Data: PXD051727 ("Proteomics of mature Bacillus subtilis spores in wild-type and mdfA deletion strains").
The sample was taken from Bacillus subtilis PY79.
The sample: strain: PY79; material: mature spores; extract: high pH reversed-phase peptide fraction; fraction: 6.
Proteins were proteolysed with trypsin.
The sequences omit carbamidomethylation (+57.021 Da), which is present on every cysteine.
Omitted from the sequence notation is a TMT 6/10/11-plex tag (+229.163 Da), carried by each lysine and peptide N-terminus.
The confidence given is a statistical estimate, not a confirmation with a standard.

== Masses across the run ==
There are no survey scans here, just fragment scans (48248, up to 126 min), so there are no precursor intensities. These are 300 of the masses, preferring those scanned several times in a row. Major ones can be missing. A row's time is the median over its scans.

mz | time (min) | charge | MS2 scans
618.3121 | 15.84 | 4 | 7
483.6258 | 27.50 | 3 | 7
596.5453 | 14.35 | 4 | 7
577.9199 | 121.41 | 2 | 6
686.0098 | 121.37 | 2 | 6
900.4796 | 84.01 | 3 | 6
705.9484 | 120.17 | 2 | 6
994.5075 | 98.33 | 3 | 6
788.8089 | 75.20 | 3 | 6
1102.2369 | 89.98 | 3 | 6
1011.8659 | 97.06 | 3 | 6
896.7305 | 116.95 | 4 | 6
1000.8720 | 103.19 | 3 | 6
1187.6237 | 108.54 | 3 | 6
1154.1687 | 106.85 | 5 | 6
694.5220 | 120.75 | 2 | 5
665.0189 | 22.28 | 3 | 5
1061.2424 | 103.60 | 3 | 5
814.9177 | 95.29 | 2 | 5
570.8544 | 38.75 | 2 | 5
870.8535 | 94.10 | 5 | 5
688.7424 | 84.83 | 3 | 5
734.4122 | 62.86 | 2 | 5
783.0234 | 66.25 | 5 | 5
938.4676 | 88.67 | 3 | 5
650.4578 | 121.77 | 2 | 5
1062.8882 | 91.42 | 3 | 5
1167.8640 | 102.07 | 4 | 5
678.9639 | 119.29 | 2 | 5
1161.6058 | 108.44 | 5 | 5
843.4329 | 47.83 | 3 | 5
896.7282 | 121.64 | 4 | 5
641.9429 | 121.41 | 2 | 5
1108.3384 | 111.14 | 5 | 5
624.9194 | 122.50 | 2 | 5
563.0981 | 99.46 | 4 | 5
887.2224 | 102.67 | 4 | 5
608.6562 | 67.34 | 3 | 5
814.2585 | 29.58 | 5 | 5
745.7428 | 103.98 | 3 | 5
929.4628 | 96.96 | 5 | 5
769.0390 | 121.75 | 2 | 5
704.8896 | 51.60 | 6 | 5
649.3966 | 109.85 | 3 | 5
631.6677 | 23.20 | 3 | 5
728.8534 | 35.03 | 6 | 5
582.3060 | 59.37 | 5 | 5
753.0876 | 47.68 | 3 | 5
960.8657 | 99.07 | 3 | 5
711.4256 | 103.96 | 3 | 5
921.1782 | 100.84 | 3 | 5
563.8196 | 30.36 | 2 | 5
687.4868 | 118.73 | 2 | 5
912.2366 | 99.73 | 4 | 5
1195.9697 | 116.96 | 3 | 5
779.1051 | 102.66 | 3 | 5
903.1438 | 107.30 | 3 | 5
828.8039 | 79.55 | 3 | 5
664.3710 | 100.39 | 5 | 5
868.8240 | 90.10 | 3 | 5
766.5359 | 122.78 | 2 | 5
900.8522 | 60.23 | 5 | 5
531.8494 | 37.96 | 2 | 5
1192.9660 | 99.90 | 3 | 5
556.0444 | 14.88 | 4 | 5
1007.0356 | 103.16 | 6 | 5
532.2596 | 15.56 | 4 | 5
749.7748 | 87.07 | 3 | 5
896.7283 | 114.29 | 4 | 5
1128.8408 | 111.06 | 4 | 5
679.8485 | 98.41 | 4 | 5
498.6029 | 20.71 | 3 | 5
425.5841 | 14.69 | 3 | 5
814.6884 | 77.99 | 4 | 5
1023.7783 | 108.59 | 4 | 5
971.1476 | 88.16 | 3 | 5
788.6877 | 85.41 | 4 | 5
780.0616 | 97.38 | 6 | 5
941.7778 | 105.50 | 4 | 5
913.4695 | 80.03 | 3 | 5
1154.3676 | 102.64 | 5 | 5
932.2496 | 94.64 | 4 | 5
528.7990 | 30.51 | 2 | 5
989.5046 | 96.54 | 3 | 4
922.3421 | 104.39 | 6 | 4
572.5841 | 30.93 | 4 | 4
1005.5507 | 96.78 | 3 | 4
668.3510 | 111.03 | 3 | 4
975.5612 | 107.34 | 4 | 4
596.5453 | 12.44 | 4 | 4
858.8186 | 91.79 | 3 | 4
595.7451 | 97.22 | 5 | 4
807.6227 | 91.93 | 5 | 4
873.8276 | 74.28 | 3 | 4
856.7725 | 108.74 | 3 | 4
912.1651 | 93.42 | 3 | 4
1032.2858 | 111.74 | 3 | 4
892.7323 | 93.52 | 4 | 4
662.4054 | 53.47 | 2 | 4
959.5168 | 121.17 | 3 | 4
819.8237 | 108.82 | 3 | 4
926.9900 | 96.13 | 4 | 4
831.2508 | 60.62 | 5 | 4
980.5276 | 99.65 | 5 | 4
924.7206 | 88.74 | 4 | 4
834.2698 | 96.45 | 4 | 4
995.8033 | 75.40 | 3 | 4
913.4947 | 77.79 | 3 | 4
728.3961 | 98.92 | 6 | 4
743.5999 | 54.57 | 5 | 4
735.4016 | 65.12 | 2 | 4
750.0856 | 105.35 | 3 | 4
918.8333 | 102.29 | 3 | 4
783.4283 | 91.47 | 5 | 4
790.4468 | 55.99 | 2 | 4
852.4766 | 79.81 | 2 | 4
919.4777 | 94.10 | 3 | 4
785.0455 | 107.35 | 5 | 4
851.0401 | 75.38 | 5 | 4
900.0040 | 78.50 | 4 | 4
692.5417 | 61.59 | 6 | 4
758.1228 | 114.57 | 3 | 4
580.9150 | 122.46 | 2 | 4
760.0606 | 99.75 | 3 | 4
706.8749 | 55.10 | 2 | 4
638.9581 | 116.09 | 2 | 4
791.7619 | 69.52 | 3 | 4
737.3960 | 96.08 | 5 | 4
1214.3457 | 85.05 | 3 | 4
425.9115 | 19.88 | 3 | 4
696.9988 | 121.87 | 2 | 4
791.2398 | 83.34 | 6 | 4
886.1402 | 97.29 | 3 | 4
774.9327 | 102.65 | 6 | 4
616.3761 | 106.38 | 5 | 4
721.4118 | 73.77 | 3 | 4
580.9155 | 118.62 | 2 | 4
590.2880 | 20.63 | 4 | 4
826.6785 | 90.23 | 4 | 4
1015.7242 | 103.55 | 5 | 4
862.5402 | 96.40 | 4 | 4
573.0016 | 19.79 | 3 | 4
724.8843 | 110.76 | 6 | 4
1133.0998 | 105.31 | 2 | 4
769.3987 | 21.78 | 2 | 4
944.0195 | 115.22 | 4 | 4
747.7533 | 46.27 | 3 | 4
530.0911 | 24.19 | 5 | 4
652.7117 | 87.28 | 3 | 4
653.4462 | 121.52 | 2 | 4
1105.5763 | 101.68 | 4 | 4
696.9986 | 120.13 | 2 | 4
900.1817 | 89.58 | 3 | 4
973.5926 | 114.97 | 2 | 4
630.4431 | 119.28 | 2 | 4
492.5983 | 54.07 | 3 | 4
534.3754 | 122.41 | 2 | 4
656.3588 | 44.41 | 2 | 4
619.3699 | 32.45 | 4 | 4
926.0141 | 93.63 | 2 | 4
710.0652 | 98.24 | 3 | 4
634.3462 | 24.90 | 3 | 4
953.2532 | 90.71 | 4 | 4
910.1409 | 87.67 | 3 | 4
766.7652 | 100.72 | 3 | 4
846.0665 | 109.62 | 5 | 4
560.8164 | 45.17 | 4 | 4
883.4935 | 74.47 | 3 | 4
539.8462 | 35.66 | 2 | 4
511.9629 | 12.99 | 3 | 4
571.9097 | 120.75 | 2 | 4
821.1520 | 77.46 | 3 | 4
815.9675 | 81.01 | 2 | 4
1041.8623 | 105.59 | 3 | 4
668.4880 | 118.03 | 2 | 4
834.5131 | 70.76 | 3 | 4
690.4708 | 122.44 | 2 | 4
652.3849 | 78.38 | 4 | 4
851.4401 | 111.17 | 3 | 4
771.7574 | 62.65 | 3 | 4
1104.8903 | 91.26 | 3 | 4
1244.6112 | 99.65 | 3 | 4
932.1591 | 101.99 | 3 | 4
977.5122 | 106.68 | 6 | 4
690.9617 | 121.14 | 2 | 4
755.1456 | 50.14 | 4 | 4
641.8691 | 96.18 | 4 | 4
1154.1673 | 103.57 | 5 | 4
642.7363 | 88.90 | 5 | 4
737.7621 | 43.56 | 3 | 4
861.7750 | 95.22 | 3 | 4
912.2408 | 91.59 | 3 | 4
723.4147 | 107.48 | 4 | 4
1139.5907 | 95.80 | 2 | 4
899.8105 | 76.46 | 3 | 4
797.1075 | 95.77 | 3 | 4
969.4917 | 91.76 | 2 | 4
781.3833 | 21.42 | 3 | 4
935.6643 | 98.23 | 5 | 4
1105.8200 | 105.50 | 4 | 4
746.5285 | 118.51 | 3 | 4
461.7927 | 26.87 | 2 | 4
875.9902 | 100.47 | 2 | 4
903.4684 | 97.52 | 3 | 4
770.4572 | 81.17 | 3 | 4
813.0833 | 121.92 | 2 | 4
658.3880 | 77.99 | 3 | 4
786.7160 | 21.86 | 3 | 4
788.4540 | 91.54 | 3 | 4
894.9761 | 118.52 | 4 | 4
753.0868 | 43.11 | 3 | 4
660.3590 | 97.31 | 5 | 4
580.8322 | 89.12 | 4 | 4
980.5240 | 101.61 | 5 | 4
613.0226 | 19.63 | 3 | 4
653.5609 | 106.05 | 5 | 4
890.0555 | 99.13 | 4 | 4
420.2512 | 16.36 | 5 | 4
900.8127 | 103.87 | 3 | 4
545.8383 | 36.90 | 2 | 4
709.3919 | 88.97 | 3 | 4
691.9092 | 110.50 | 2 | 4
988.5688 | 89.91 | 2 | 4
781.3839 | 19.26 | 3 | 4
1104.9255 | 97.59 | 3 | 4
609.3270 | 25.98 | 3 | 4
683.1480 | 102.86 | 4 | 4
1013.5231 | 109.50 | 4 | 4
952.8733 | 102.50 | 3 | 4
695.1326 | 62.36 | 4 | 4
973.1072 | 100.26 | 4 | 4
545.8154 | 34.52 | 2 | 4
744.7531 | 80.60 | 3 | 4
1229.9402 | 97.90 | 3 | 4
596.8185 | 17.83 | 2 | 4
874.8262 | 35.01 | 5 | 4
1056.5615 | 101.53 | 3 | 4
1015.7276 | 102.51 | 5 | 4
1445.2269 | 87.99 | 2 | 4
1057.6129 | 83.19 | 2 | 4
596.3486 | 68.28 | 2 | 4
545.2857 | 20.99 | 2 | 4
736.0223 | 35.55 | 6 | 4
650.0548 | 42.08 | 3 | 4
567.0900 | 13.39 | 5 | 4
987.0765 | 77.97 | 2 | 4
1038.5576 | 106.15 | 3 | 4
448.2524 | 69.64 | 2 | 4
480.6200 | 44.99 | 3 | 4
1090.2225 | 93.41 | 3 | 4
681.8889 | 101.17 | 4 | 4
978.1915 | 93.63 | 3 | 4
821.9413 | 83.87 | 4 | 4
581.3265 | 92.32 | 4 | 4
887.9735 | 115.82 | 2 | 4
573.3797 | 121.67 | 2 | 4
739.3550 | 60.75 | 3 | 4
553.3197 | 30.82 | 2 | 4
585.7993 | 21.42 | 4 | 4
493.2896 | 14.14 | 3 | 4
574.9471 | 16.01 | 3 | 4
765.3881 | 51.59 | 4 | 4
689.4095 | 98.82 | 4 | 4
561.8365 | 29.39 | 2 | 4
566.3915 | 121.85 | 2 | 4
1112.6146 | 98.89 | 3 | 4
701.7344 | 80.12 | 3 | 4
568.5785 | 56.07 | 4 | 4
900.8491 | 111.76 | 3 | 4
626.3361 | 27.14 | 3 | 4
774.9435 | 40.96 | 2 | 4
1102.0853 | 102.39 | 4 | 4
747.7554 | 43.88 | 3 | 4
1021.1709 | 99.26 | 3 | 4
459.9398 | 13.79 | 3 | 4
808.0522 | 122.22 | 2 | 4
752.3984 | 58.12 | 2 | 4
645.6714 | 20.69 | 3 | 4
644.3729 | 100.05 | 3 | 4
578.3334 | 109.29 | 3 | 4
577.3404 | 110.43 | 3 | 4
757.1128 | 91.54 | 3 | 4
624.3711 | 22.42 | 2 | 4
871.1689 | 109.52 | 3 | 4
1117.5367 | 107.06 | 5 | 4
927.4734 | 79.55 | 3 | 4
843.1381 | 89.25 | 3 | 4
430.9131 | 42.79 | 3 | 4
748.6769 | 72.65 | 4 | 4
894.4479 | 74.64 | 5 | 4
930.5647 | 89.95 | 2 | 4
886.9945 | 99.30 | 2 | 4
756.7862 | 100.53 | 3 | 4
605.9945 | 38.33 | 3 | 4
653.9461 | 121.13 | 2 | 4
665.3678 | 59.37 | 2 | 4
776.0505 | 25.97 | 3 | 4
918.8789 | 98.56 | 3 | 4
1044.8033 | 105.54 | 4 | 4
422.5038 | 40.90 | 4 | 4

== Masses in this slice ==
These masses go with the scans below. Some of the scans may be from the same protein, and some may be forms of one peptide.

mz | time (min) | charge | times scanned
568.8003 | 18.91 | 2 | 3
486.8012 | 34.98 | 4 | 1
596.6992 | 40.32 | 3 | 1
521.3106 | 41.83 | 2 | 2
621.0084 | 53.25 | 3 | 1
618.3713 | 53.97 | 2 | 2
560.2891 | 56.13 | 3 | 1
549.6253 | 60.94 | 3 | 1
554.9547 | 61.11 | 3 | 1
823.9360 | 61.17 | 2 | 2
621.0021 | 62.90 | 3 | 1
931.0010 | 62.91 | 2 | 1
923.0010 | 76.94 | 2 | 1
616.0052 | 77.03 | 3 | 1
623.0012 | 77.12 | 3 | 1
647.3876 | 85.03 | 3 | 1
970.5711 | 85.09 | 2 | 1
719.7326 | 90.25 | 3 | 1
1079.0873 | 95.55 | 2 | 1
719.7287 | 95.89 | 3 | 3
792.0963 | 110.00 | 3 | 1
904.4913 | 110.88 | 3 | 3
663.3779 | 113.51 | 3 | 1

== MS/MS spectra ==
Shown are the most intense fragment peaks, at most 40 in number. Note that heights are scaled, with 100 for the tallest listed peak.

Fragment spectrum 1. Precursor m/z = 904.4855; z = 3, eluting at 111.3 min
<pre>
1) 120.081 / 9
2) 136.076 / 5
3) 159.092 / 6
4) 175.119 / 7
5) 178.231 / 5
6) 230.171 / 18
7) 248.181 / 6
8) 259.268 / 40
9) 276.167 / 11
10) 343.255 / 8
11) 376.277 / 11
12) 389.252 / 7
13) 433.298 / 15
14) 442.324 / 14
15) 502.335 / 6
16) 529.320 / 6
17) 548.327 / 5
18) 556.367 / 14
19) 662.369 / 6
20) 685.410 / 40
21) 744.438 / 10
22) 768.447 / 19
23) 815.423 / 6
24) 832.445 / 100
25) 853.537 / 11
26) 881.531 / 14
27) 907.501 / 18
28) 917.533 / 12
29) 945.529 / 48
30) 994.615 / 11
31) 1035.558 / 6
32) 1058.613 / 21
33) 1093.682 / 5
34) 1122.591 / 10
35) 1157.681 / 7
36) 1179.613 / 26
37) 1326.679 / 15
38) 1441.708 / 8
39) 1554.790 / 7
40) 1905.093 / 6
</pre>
Match: LVNEM(+15.99)ILVLDFGSQYNQLITR
Estimated probability: 0.90
Marked peaks: 832.45: b5; 945.53: b6; 685.41: b4; 1179.61: y10; 1058.61: b7; 768.45: b5-64; 907.50: y7; 230.17: tag ion; 1326.68: y11; 881.53: b6-64; 556.37: b3; 442.32: b2; 917.53: a6; 994.62: b7-64; 276.17: y2; 1122.59: y9; 744.44: y6; 120.08: F immonium; 1441.71: y12; 343.26: b1; 175.12: y1; 389.25: y3; 1157.68: b8; 1554.79: y13; 502.34: y4; 1035.56: y8; 815.42: b5-17; 136.08: Y immonium; 1093.68: b8-64

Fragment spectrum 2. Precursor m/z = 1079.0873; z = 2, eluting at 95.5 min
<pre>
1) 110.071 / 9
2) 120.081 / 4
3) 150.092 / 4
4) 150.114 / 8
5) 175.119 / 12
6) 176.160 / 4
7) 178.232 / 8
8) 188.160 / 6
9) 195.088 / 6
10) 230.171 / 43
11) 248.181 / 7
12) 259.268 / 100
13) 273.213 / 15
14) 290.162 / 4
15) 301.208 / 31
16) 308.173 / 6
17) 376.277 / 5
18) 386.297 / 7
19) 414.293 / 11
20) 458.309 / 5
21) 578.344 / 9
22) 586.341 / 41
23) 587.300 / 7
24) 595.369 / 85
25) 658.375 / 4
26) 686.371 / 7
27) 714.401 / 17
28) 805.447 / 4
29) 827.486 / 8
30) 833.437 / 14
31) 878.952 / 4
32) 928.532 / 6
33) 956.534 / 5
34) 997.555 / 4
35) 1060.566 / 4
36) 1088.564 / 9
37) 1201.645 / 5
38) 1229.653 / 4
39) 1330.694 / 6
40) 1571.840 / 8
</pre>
Match: AIGDQLTCIFVDHGLLR
Estimated probability: 0.99
Marked peaks: 595.37: y5; 230.17: tag ion; 586.34: b4; 301.21: b1; 714.40: b5; 273.21: a1; 175.12: y1; 414.29: b2; 110.07: H immonium; 1088.56: b8; 578.34: y5-17; 827.49: b6; 1571.84: y13; 386.30: a2; 308.17: int(HGL); 195.09: int(HG); 928.53: b7; 1330.69: y11; 956.53: y8; 1201.65: b9; 458.31: y4; 1060.57: a8; 1229.65: y10; 878.95: b14(2+); 120.08: F immonium

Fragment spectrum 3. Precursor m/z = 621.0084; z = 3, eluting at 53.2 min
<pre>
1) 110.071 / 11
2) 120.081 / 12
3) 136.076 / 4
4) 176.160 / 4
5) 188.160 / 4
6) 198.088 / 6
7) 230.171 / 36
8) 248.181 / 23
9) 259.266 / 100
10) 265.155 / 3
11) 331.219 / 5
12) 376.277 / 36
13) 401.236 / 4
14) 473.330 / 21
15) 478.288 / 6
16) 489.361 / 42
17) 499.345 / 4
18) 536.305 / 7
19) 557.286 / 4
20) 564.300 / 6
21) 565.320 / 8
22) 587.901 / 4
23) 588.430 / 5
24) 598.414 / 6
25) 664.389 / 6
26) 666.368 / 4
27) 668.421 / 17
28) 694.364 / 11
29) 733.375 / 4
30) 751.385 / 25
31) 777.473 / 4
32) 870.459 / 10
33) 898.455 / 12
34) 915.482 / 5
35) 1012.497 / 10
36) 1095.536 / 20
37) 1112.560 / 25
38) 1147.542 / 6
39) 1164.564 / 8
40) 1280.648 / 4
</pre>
Match: TFSEGFNM(+15.99)NVIK
Estimated probability: 0.90
Marked peaks: 489.36: y2; 376.28: y1; 230.17: tag ion; 751.39: b5; 1095.54: b8-64; 898.46: b6; 120.08: F immonium; 694.36: b4; 1012.50: b7; 870.46: a6; 565.32: b3; 478.29: b2; 331.22: b1; 588.43: y3; 666.37: a4; 733.38: b5-18

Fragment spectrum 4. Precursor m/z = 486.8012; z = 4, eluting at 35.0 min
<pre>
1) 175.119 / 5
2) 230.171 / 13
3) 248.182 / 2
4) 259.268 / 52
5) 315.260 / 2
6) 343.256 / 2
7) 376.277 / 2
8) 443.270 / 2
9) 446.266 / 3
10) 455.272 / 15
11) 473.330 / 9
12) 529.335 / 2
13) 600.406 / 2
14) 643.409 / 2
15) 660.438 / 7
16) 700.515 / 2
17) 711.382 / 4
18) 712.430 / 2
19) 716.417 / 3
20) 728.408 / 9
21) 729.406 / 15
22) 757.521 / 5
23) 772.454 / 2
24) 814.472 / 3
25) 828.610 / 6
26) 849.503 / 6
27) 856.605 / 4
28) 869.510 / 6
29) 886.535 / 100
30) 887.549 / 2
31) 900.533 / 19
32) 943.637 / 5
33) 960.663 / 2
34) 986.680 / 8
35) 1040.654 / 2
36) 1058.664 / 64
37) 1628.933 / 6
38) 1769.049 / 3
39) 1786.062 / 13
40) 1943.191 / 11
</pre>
Match: LKGVSDPEQKR
Estimated probability: 0.99
Marked peaks: 886.54: y5; 1058.66: b6; 230.17: tag ion; 660.44: y3; 869.51: y5-17; 828.61: a4; 175.12: y1; 943.64: b5; 856.61: b4; 315.26: a1; 343.26: b1; 772.45: y4-17; 643.41: y3-17; 1040.65: b6-18; 700.52: b2

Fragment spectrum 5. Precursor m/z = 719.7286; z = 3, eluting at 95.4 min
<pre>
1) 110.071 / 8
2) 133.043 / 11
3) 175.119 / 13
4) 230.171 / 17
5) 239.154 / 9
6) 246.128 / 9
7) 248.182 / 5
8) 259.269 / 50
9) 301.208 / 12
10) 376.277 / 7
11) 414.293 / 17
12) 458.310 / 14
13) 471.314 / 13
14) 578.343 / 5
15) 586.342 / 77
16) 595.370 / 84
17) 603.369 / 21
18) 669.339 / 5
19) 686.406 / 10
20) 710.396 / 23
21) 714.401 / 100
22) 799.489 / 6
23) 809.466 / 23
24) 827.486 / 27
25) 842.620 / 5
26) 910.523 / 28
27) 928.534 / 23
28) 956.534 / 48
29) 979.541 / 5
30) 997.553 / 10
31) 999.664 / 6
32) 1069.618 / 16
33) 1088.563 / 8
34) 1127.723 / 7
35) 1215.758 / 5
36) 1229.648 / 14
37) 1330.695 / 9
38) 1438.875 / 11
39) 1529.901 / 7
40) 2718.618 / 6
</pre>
The same neutral mass as scan 2, at another charge and at about the same time. The peaks in common include scan 2's b7, b8, y1, y4, y5, y8, y10 and y11.
Match: AIGDQLTCIFVDHGLLR
Estimated probability: 0.99
Marked peaks: 714.40: b5; 595.37: y5; 586.34: b4; 956.53: y8; 910.52: b7-18; 827.49: b6; 710.40: y6; 809.47: y7; 928.53: b7; 414.29: b2; 230.17: tag ion; 1069.62: y9; 458.31: y4; 1229.65: y10; 175.12: y1; 471.31: b3; 301.21: b1; 133.04: C(cam) immonium; 686.41: a5; 1330.70: y11; 1088.56: b8; 110.07: H immonium; 799.49: a6; 578.34: y5-17

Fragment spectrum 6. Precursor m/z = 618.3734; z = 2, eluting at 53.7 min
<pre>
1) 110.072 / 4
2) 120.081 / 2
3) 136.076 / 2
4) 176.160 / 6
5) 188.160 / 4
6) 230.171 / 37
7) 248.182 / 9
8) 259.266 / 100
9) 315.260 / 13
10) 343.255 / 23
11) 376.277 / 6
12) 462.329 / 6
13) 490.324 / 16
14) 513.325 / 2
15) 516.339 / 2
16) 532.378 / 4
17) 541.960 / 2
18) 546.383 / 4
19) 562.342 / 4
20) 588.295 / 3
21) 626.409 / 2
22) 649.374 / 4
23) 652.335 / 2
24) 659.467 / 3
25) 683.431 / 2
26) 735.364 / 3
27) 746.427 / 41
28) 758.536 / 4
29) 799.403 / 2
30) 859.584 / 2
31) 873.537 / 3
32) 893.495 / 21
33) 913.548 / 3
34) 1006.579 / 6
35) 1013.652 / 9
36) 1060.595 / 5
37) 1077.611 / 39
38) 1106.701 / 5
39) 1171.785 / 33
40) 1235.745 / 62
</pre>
Match: LFPSKGE
Estimated probability: 0.99
Marked peaks: 1235.75: parent; 746.43: y5; 230.17: tag ion; 343.26: b1; 893.50: y6; 490.32: b2; 315.26: a1; 1013.65: b5-18; 462.33: a2; 649.37: y4; 562.34: y3; 120.08: F immonium; 516.34: b5(2+)

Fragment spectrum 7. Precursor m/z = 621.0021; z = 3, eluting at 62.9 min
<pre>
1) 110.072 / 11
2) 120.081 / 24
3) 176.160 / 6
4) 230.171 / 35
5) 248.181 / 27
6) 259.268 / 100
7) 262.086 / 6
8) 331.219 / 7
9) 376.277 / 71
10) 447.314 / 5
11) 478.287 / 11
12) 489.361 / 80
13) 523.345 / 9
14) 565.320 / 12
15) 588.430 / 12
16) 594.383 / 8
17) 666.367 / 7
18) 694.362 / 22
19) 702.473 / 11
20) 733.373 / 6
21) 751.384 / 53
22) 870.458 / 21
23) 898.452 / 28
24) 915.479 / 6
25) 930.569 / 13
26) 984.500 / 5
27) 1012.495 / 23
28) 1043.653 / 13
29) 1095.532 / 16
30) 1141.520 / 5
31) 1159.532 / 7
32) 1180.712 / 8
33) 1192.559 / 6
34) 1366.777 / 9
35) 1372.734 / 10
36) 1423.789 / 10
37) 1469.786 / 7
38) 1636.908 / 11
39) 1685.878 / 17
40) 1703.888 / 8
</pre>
The same precursor as scan 3, but 10 min later. Shared peaks include scan 3's b3, b4, b5, b6, b7, y1, y2 and y3.
Match: TFSEGFNM(+15.99)NVIK
Estimated probability: 0.99
Marked peaks: 489.36: y2; 376.28: y1; 751.38: b5; 230.17: tag ion; 898.45: b6; 120.08: F immonium; 1012.50: b7; 694.36: b4; 870.46: a6; 1095.53: b8-64; 565.32: b3; 588.43: y3; 702.47: y4; 478.29: b2; 666.37: a4; 331.22: b1; 1159.53: b8; 262.09: int(NM(+15.99)); 733.37: b5-18; 984.50: a7; 1141.52: b8-18

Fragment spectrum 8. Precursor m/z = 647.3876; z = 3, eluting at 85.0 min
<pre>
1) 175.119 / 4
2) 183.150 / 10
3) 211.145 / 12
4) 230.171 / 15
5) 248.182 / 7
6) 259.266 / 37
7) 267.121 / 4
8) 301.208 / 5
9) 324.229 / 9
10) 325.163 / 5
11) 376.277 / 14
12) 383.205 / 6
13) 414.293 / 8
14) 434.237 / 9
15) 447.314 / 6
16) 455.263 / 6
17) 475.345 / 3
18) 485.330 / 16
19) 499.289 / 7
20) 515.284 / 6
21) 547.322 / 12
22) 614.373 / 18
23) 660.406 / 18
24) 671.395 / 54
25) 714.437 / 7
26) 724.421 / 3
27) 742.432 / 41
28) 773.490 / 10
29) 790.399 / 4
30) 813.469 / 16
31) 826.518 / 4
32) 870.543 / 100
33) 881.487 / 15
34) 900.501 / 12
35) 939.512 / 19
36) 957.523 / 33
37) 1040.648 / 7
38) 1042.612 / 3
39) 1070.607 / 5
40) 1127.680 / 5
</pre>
Match: AIAEGAASGIPLLIGTTR
Estimated probability: 0.90
Marked peaks: 870.54: y8; 671.40: b5; 742.43: b6; 957.52: b9; 939.51: b9-18; 660.41: y6; 614.37: b4; 485.33: b3; 813.47: b7; 230.17: tag ion; 211.15: int(IP); 547.32: y5; 900.50: b8; 773.49: y7; 183.15: int(IP-28); 324.23: int(IPL); 434.24: y4; 414.29: b2; 1040.65: y10; 714.44: a6; 301.21: b1; 1127.68: y11; 1070.61: b10; 175.12: y1; 1042.61: a10; 724.42: b6-18

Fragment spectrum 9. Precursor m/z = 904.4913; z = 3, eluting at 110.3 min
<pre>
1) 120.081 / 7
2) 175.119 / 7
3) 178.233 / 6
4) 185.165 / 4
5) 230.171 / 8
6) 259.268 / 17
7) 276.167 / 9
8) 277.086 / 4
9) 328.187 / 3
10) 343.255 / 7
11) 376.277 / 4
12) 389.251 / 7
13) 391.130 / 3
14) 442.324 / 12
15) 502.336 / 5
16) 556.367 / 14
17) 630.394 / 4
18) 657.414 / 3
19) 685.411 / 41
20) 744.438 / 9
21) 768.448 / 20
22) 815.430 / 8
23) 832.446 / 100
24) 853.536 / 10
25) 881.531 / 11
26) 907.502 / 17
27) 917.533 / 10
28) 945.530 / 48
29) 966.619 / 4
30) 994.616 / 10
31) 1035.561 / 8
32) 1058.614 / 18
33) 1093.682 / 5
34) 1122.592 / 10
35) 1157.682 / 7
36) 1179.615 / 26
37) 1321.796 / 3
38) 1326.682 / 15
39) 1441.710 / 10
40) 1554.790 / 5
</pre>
The same precursor as scan 1. Recurring here: scan 1's y6, y7, y8, y9, y10, y11, y12 and y13.
Match: LVNEM(+15.99)ILVLDFGSQYNQLITR
Estimated probability: 0.99
Marked peaks: 832.45: b5; 945.53: b6; 685.41: b4; 1179.62: y10; 768.45: b5-64; 1058.61: b7; 907.50: y7; 1326.68: y11; 556.37: b3; 442.32: b2; 881.53: b6-64; 1122.59: y9; 1441.71: y12; 917.53: a6; 994.62: b7-64; 276.17: y2; 744.44: y6; 230.17: tag ion; 1035.56: y8; 1157.68: b8; 175.12: y1; 120.08: F immonium; 389.25: y3; 343.26: b1; 502.34: y4; 1093.68: b8-64; 1554.79: y13; 277.09: int(EM(+15.99)); 630.39: y5; 657.41: a4; 391.13: int(NEM(+15.99)); 328.19: int(VLD); 1321.80: b10-64

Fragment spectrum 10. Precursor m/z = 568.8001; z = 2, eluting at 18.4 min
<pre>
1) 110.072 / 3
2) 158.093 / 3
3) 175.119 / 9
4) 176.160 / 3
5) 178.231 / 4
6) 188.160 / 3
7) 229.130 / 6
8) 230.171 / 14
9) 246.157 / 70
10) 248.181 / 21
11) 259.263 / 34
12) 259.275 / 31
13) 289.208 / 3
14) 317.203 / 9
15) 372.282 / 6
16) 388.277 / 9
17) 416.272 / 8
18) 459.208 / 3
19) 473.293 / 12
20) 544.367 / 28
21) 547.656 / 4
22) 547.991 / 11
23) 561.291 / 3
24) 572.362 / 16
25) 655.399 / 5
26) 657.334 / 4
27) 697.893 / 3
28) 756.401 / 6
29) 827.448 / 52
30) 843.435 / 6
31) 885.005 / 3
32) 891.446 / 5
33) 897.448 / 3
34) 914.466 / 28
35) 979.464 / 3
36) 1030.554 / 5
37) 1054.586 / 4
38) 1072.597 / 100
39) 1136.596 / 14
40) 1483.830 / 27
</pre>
Match: SVGVM(+15.99)GDAR
Estimated probability: 0.99
Marked peaks: 246.16: y2; 827.45: b7-64; 544.37: a4; 572.36: b4; 1136.60: parent; 230.17: tag ion; 473.29: b3; 175.12: y1; 388.28: a2; 317.20: b1; 416.27: b2; 229.13: y2-17; 756.40: y8-64; 891.45: b7; 655.40: b5-64; 657.33: y7-64; 158.09: y1-17; 289.21: a1

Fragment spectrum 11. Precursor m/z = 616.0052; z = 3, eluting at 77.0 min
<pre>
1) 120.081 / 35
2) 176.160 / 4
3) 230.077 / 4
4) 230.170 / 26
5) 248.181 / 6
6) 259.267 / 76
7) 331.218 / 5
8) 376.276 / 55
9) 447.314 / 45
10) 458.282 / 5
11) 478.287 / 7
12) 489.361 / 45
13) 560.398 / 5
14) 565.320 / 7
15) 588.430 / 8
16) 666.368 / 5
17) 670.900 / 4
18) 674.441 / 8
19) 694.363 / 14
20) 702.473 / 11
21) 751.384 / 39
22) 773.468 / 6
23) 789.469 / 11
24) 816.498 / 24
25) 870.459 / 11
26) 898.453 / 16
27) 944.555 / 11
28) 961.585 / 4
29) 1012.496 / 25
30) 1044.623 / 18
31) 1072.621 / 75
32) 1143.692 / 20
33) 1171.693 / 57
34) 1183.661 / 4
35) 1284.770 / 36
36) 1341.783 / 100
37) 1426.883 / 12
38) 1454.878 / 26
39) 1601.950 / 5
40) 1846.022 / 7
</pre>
Match: TFSEGFNMNVIK with an M+1 precursor
Estimated probability: 0.99
Marked peaks: 376.28: y1; 489.36: y2; 751.38: b5; 120.08: F immonium; 230.17: tag ion; 1012.50: b7; 898.45: b6; 694.36: b4; 870.46: a6; 702.47: y4; 588.43: y3; 565.32: b3; 478.29: b2; 666.37: a4; 331.22: b1

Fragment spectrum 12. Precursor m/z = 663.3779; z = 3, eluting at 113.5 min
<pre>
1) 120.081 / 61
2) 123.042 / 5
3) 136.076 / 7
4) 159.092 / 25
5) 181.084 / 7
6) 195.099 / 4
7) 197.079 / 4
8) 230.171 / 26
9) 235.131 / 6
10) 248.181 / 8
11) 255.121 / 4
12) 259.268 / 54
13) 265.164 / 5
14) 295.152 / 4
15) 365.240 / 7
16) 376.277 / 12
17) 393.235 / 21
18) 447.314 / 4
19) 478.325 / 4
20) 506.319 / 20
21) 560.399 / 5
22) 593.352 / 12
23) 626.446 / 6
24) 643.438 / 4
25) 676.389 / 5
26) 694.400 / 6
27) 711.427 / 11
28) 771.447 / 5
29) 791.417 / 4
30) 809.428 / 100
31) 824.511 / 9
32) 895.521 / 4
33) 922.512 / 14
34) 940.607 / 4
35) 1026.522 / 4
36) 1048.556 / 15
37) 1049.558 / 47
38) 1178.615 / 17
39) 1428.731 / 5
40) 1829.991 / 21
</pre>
Match: no peptide assigned

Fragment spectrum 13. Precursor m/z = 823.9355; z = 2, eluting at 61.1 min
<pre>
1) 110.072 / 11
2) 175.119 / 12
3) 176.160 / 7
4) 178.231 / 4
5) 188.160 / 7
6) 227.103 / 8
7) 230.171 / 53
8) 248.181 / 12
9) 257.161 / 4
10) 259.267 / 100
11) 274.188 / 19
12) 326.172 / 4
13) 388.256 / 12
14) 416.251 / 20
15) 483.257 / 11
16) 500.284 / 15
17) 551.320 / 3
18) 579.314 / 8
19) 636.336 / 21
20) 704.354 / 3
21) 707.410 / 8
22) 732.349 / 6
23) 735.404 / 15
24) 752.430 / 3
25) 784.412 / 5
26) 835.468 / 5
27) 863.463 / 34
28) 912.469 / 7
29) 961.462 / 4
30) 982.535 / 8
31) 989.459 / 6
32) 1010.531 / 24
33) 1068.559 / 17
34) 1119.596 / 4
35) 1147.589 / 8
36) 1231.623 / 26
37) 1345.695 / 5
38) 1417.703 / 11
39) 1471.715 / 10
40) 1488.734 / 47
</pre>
Match: WYGVQFHPEVR
Estimated probability: 0.99
Marked peaks: 230.17: tag ion; 863.46: b5; 1231.62: y10; 1010.53: b6; 636.34: b3; 416.25: b1; 274.19: y2; 1068.56: y9; 735.40: b4; 500.28: y4; 388.26: a1; 175.12: y1; 110.07: H immonium; 483.26: y4-17; 227.10: int(PE); 579.31: b2; 707.41: a4; 982.54: a6; 1147.59: b7; 912.47: y7; 784.41: y6; 835.47: a5; 326.17: int(PEV); 1119.60: a7; 257.16: y2-17; 551.32: a2

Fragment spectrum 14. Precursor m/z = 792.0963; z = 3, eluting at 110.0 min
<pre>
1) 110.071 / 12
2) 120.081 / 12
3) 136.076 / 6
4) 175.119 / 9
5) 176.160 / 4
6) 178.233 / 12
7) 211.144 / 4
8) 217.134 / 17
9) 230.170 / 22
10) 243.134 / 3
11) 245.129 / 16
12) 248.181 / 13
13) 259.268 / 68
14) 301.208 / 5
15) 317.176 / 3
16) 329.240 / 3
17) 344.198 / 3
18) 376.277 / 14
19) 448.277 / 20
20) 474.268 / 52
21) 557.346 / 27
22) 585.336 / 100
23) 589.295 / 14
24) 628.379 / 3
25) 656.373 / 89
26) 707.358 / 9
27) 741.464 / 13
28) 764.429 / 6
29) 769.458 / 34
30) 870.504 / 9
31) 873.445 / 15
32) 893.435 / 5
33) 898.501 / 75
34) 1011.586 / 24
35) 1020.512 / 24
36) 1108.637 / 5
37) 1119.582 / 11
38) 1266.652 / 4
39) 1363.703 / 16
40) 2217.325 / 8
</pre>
Match: AFHALELPFVFGNLDGLER
Estimated probability: 0.99
Marked peaks: 585.34: b3; 656.37: b4; 898.50: b6; 474.27: y4; 769.46: b5; 557.35: a3; 1020.51: y9; 1011.59: b7; 230.17: tag ion; 448.28: b2; 217.13: int(PF-28); 1363.70: y12; 245.13: int(PF); 873.45: y8; 589.30: y5; 741.46: a5; 120.08: F immonium; 110.07: H immonium; 1119.58: y10; 870.50: a6; 175.12: y1; 1108.64: b8; 301.21: b1; 1266.65: y11; 211.14: int(LP); 243.13: int(LE); 628.38: a4; 344.20: int(PFV)

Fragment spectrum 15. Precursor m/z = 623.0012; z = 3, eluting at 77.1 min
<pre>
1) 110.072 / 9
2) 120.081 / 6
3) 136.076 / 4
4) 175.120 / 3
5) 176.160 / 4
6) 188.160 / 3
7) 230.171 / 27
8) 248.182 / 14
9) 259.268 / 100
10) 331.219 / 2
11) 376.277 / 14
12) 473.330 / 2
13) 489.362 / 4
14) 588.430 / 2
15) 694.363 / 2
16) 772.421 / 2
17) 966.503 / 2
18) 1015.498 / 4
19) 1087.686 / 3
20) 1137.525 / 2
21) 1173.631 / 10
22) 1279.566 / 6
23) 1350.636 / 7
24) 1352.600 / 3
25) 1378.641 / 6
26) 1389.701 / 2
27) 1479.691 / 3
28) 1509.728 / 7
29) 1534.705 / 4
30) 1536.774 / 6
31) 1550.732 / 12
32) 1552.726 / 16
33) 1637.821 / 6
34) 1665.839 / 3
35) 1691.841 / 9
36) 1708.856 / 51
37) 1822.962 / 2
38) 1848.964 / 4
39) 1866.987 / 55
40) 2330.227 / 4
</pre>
Match: not identified

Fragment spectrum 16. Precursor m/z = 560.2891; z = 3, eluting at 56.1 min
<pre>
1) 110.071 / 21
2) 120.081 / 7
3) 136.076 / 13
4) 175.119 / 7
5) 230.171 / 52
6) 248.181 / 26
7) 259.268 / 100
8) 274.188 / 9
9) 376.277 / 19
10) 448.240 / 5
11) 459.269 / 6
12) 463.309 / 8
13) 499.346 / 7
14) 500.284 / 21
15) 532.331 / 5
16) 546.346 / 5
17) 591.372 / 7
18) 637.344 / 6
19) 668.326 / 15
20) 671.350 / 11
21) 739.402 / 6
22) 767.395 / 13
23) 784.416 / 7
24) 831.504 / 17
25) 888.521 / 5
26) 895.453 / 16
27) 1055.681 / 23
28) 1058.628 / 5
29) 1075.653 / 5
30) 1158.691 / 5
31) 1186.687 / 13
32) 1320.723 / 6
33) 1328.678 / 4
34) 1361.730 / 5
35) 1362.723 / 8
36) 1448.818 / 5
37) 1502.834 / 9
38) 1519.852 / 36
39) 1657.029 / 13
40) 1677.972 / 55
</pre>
Relative to scan 13, the neutral mass is about 31.99 Da heavier. The peaks in common include that scan's y1, y2, y4 and y6. Moved by the same mass: that scan's b1 to 448.24, b3 to 668.33, b4 to 767.40, b5 to 895.45.
Match: W(+31.99)YGVQFHPEVR
Estimated probability: 0.90
Marked peaks: 230.17: tag ion; 110.07: H immonium; 500.28: y4; 895.45: b5; 668.33: b3; 767.40: b4; 136.08: Y immonium; 274.19: y2; 120.08: F immonium; 175.12: y1; 784.42: y6; 739.40: a4; 637.34: y5; 448.24: b1

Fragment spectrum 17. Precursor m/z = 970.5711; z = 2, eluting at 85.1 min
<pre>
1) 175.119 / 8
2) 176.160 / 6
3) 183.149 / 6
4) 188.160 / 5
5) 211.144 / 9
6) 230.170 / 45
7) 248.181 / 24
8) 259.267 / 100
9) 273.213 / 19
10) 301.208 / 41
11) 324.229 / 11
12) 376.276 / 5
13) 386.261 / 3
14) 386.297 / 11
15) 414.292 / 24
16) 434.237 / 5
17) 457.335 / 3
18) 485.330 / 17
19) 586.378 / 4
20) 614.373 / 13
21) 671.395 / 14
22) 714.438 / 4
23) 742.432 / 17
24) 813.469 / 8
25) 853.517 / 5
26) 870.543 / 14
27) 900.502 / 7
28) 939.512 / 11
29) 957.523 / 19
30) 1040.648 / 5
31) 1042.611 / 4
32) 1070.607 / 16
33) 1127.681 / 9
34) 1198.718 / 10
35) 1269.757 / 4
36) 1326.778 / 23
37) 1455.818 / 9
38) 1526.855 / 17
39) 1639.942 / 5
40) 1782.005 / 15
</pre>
The same neutral mass as scan 8, in a different charge state and at about the same time. Recurring here: that scan's b8, b9, b10, y1, y4, y8, y10 and y11.
Match: AIAEGAASGIPLLIGTTR
Estimated probability: 0.99
Marked peaks: 230.17: tag ion; 301.21: b1; 414.29: b2; 1326.78: y14; 957.52: b9; 273.21: a1; 1526.86: y16; 742.43: b6; 485.33: b3; 1070.61: b10; 870.54: y8; 671.40: b5; 614.37: b4; 386.30: a2; 324.23: int(IPL); 939.51: b9-18; 1198.72: y12; 1127.68: y11; 1455.82: y15; 211.14: int(IP); 813.47: b7; 175.12: y1; 900.50: b8; 183.15: int(IP-28); 1639.94: y17; 1040.65: y10; 853.52: y8-17; 434.24: y4; 586.38: a4; 1042.61: a10; 1269.76: y13; 714.44: a6; 457.34: a3

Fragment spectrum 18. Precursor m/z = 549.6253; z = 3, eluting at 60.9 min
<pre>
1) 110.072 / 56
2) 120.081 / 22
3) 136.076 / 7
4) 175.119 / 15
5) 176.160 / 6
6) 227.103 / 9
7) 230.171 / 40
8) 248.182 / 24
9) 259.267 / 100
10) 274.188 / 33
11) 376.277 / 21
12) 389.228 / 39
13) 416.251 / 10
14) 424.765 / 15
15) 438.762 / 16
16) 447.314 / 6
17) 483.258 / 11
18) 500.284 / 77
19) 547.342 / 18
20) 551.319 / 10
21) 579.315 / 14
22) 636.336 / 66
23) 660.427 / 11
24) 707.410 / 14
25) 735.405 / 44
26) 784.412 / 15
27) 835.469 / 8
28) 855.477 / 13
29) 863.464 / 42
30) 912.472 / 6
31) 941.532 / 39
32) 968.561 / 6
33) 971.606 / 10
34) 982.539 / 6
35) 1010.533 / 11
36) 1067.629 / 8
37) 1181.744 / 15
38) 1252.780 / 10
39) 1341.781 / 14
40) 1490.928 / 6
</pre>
Same neutral mass as scan 13, at another charge and at about the same time. Recurring here: that scan's b4, b5, b6, y1, y2, y4, y6 and y7.
Match: WYGVQFHPEVR
Estimated probability: 0.99
Marked peaks: 500.28: y4; 636.34: b3; 110.07: H immonium; 735.41: b4; 863.46: b5; 230.17: tag ion; 274.19: y2; 120.08: F immonium; 175.12: y1; 784.41: y6; 707.41: a4; 579.32: b2; 483.26: y4-17; 1010.53: b6; 416.25: b1; 551.32: a2; 227.10: int(PE); 835.47: a5; 136.08: Y immonium; 912.47: y7; 982.54: a6

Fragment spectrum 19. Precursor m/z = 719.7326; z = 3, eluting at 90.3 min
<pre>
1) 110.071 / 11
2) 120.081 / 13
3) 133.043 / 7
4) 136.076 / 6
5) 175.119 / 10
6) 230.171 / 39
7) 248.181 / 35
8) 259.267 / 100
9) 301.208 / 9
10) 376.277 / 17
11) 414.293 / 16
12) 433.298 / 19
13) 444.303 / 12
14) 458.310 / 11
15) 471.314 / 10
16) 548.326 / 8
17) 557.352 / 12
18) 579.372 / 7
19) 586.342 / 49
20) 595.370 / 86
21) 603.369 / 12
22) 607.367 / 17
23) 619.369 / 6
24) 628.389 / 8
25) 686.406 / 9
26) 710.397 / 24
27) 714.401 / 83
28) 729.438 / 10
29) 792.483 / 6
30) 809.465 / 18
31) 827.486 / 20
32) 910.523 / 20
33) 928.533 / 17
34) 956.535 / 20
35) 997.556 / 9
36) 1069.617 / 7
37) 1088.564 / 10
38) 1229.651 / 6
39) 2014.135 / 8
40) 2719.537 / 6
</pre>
Same precursor as scan 5, but 5 min earlier. Recurring here: that scan's y1, y4, y5, y6, y7, y8, y9 and y10.
Match: AIGDQLTCIFVDHGLLR
Estimated probability: 0.90
Marked peaks: 595.37: y5; 714.40: b5; 586.34: b4; 230.17: tag ion; 710.40: y6; 910.52: b7-18; 956.54: y8; 827.49: b6; 809.47: y7; 928.53: b7; 414.29: b2; 120.08: F immonium; 458.31: y4; 110.07: H immonium; 471.31: b3; 1088.56: b8; 175.12: y1; 686.41: a5; 301.21: b1; 1069.62: y9; 133.04: C(cam) immonium; 1229.65: y10

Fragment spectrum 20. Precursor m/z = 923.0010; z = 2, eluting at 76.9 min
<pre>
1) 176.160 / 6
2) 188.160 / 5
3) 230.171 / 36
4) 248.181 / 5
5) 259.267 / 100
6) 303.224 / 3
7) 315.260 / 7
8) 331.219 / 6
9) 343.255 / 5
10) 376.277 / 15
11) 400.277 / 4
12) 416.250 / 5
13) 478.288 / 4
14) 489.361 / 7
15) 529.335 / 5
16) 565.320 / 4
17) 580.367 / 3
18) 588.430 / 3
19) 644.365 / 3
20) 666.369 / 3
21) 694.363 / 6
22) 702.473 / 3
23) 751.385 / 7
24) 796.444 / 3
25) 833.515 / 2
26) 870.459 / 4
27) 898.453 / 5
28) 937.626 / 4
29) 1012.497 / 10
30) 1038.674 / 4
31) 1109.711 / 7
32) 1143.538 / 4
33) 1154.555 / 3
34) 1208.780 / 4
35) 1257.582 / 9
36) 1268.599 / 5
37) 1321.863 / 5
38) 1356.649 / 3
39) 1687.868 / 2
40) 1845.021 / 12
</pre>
Compared with scan 7, this peptide measures about 16.00 Da lighter. The peaks in common include that scan's b4, b5, b6, b7, y1, y2, y3 and y4. Moved by the same mass: that scan's b8 to 1143.54.
Match: TFSEGFNMNVIK
Estimated probability: 0.99
Marked peaks: 230.17: tag ion; 376.28: y1; 1012.50: b7; 1257.58: b9; 751.39: b5; 489.36: y2; 694.36: b4; 331.22: b1; 898.45: b6; 565.32: b3; 870.46: a6; 478.29: b2; 1143.54: b8; 666.37: a4; 303.22: a1; 702.47: y4; 588.43: y3; 1356.65: b10; 833.52: y5

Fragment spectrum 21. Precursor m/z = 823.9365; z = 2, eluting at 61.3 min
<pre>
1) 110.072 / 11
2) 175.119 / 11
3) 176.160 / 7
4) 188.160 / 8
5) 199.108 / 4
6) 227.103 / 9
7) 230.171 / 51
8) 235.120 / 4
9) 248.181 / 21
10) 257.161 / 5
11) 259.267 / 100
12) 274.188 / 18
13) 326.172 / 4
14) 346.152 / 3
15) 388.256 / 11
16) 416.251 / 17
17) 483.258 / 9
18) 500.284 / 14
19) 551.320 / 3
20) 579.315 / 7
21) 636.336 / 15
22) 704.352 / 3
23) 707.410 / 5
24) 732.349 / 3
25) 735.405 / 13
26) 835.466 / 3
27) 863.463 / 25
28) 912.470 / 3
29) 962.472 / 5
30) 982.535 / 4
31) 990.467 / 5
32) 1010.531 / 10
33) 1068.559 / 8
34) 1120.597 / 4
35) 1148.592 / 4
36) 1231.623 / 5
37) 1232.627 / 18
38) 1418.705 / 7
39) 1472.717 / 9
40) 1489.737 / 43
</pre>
Same precursor as scan 13 and at about the same time. The peaks in common include that scan's b5, b6, y1, y2, y4, y7, y9 and y10.
Match: WYGVQFHPEVR
Estimated probability: 0.99
Marked peaks: 230.17: tag ion; 863.46: b5; 274.19: y2; 416.25: b1; 636.34: b3; 500.28: y4; 735.41: b4; 110.07: H immonium; 175.12: y1; 388.26: a1; 1010.53: b6; 483.26: y4-17; 1068.56: y9; 579.32: b2; 707.41: a4; 257.16: y2-17; 1231.62: y10; 326.17: int(PEV); 982.54: a6; 912.47: y7; 551.32: a2; 835.47: a5

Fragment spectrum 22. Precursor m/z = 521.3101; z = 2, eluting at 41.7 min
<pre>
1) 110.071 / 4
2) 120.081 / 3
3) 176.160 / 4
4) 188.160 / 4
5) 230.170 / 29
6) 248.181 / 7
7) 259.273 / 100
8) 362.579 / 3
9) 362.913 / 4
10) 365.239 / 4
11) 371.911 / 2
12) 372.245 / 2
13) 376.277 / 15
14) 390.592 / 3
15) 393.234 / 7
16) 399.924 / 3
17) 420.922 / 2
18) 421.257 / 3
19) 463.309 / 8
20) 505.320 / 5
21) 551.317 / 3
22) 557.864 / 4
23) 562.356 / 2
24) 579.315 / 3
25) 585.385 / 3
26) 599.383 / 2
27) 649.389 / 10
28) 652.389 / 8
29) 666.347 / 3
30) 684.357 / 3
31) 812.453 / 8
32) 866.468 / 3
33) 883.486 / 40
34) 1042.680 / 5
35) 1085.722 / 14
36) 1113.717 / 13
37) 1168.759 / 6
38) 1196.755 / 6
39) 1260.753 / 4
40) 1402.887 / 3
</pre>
Match: none found

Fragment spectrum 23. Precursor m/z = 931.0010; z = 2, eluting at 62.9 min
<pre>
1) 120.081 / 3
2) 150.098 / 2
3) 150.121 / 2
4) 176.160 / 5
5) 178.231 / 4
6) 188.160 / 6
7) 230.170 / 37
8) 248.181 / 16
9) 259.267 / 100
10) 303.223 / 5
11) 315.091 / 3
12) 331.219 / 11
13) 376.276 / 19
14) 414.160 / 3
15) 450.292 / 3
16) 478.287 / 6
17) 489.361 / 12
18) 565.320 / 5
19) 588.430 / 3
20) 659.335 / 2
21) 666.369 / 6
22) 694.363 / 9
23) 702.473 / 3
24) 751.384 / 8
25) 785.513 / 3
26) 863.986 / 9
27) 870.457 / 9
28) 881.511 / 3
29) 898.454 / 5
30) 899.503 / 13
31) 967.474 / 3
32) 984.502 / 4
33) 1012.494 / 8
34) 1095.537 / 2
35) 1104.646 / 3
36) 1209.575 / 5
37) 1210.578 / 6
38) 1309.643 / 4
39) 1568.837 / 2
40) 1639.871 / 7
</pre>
Same neutral mass as scan 7, in a different charge state and at about the same time. Shared peaks include that scan's b4, b5, b6, b7, y1, y2, y3 and y4.
Match: TFSEGFNM(+15.99)NVIK
Estimated probability: 0.99
Marked peaks: 230.17: tag ion; 376.28: y1; 489.36: y2; 331.22: b1; 870.46: a6; 694.36: b4; 1012.49: b7; 751.38: b5; 666.37: a4; 1210.58: b9-64+i; 478.29: b2; 565.32: b3; 303.22: a1; 1209.58: b9-64; 898.45: b6; 984.50: a7; 702.47: y4; 450.29: a2; 588.43: y3; 120.08: F immonium; 785.51: y5-64; 1095.54: b8-64

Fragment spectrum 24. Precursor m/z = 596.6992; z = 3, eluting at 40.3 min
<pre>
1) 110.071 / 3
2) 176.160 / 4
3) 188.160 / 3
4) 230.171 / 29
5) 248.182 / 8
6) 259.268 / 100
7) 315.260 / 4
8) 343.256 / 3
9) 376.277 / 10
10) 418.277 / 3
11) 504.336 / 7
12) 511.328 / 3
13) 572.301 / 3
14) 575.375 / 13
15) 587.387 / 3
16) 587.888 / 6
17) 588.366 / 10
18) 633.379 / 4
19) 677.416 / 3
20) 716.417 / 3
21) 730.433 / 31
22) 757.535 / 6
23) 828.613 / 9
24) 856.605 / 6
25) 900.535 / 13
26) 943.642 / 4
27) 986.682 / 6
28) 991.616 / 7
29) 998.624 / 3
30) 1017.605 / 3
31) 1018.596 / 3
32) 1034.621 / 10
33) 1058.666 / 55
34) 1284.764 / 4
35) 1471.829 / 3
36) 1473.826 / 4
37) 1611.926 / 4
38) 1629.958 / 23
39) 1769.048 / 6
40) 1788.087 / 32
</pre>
Against scan 4, this peptide measures about 156.10 Da lighter. The peaks in common include scan 4's b1, b4, b5 and b6. Shifted by that mass: that scan's y3 to 504.34 (y2 here), y5 to 730.43 (y4 here).
Match: LKGVSDPEQK
Estimated probability: 0.99
Marked peaks: 1058.67: b6; 1788.09: parent; 730.43: y4; 230.17: tag ion; 376.28: y1; 828.61: a4; 504.34: y2; 757.54: b3; 856.61: b4; 315.26: a1; 1284.76: b8; 943.64: b5; 633.38: y3; 343.26: b1

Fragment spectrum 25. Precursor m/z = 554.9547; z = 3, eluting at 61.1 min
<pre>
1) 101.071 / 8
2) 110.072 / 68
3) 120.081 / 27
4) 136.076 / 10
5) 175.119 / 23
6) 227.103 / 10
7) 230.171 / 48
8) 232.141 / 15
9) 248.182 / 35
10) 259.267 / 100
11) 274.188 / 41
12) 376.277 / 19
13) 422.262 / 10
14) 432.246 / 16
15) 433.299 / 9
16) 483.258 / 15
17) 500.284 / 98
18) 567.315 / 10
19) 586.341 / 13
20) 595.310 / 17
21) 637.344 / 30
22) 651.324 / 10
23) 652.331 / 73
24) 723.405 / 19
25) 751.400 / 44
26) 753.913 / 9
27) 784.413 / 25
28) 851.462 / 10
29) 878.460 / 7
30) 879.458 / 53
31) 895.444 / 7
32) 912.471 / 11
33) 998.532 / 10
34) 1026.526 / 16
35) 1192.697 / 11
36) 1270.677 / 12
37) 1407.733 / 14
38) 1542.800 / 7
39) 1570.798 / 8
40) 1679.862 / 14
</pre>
Relative to scan 21, the neutral mass is about 15.98 Da heavier. The peaks in common include that scan's y1, y2, y4 and y7. Shifted by that mass: that scan's b1 to 432.25, b2 to 595.31, b3 to 652.33, b4 to 751.40, b5 to 879.46.
Match: W(+15.99)YGVQFHPEVR
Estimated probability: 0.90
Marked peaks: 500.28: y4; 652.33: b3; 110.07: H immonium; 879.46: b5; 230.17: tag ion; 751.40: b4; 274.19: y2; 637.34: y5; 120.08: F immonium; 784.41: y6; 175.12: y1; 723.41: a4; 595.31: b2; 432.25: b1; 1026.53: b6; 483.26: y4-17; 912.47: y7; 227.10: int(PE); 998.53: a6; 567.32: a2; 851.46: a5; 136.08: Y immonium; 101.07: Q immonium; 895.44: y7-17

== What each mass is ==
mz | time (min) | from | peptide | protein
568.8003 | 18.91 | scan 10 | SVGVM(+15.99)GDAR | guaA
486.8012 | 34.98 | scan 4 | LKGVSDPEQKR | guaA
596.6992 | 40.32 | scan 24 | LKGVSDPEQK | guaA
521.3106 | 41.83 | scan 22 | unlabelled | -
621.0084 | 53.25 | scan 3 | TFSEGFNM(+15.99)NVIK | guaA
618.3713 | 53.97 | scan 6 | LFPSKGE | pnbA
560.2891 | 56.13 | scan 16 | W(+31.99)YGVQFHPEVR | guaA
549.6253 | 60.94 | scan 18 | WYGVQFHPEVR | guaA
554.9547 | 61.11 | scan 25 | W(+15.99)YGVQFHPEVR | guaA
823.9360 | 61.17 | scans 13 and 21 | WYGVQFHPEVR | guaA
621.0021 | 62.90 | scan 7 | TFSEGFNM(+15.99)NVIK | guaA
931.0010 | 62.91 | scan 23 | TFSEGFNM(+15.99)NVIK | guaA
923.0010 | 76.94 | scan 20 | TFSEGFNMNVIK | guaA
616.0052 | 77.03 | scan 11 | TFSEGFNMNVIK with an M+1 precursor | guaA
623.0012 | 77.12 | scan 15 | unlabelled | -
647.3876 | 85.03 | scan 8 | AIAEGAASGIPLLIGTTR | pnbA
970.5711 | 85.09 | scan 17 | AIAEGAASGIPLLIGTTR | pnbA
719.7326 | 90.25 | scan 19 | AIGDQLTCIFVDHGLLR | guaA
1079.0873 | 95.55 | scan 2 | AIGDQLTCIFVDHGLLR | guaA
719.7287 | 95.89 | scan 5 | AIGDQLTCIFVDHGLLR | guaA
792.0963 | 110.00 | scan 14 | AFHALELPFVFGNLDGLER | pnbA
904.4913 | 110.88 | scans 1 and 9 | LVNEM(+15.99)ILVLDFGSQYNQLITR | guaA
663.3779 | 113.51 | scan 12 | unlabelled | -

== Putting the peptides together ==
- Scans 1, 2, 3, 4, 5, 7, 9, 10, 11, 13, 16, 18, 19, 20, 21, 23, 24 and 25: 7 peptides of GMP synthase [glutamine-hydrolyzing] (guaA, P29727). These scans cover residues 4-24, 166-176, 241-257, 267-278, 289-299 and 444-452 of its 513 residues.
- Scans 6, 8, 14 and 17: 3 peptides of Para-nitrobenzyl esterase (pnbA, P37967). These scans cover residues 291-308, 397-415 and 483-489 of its 489 residues.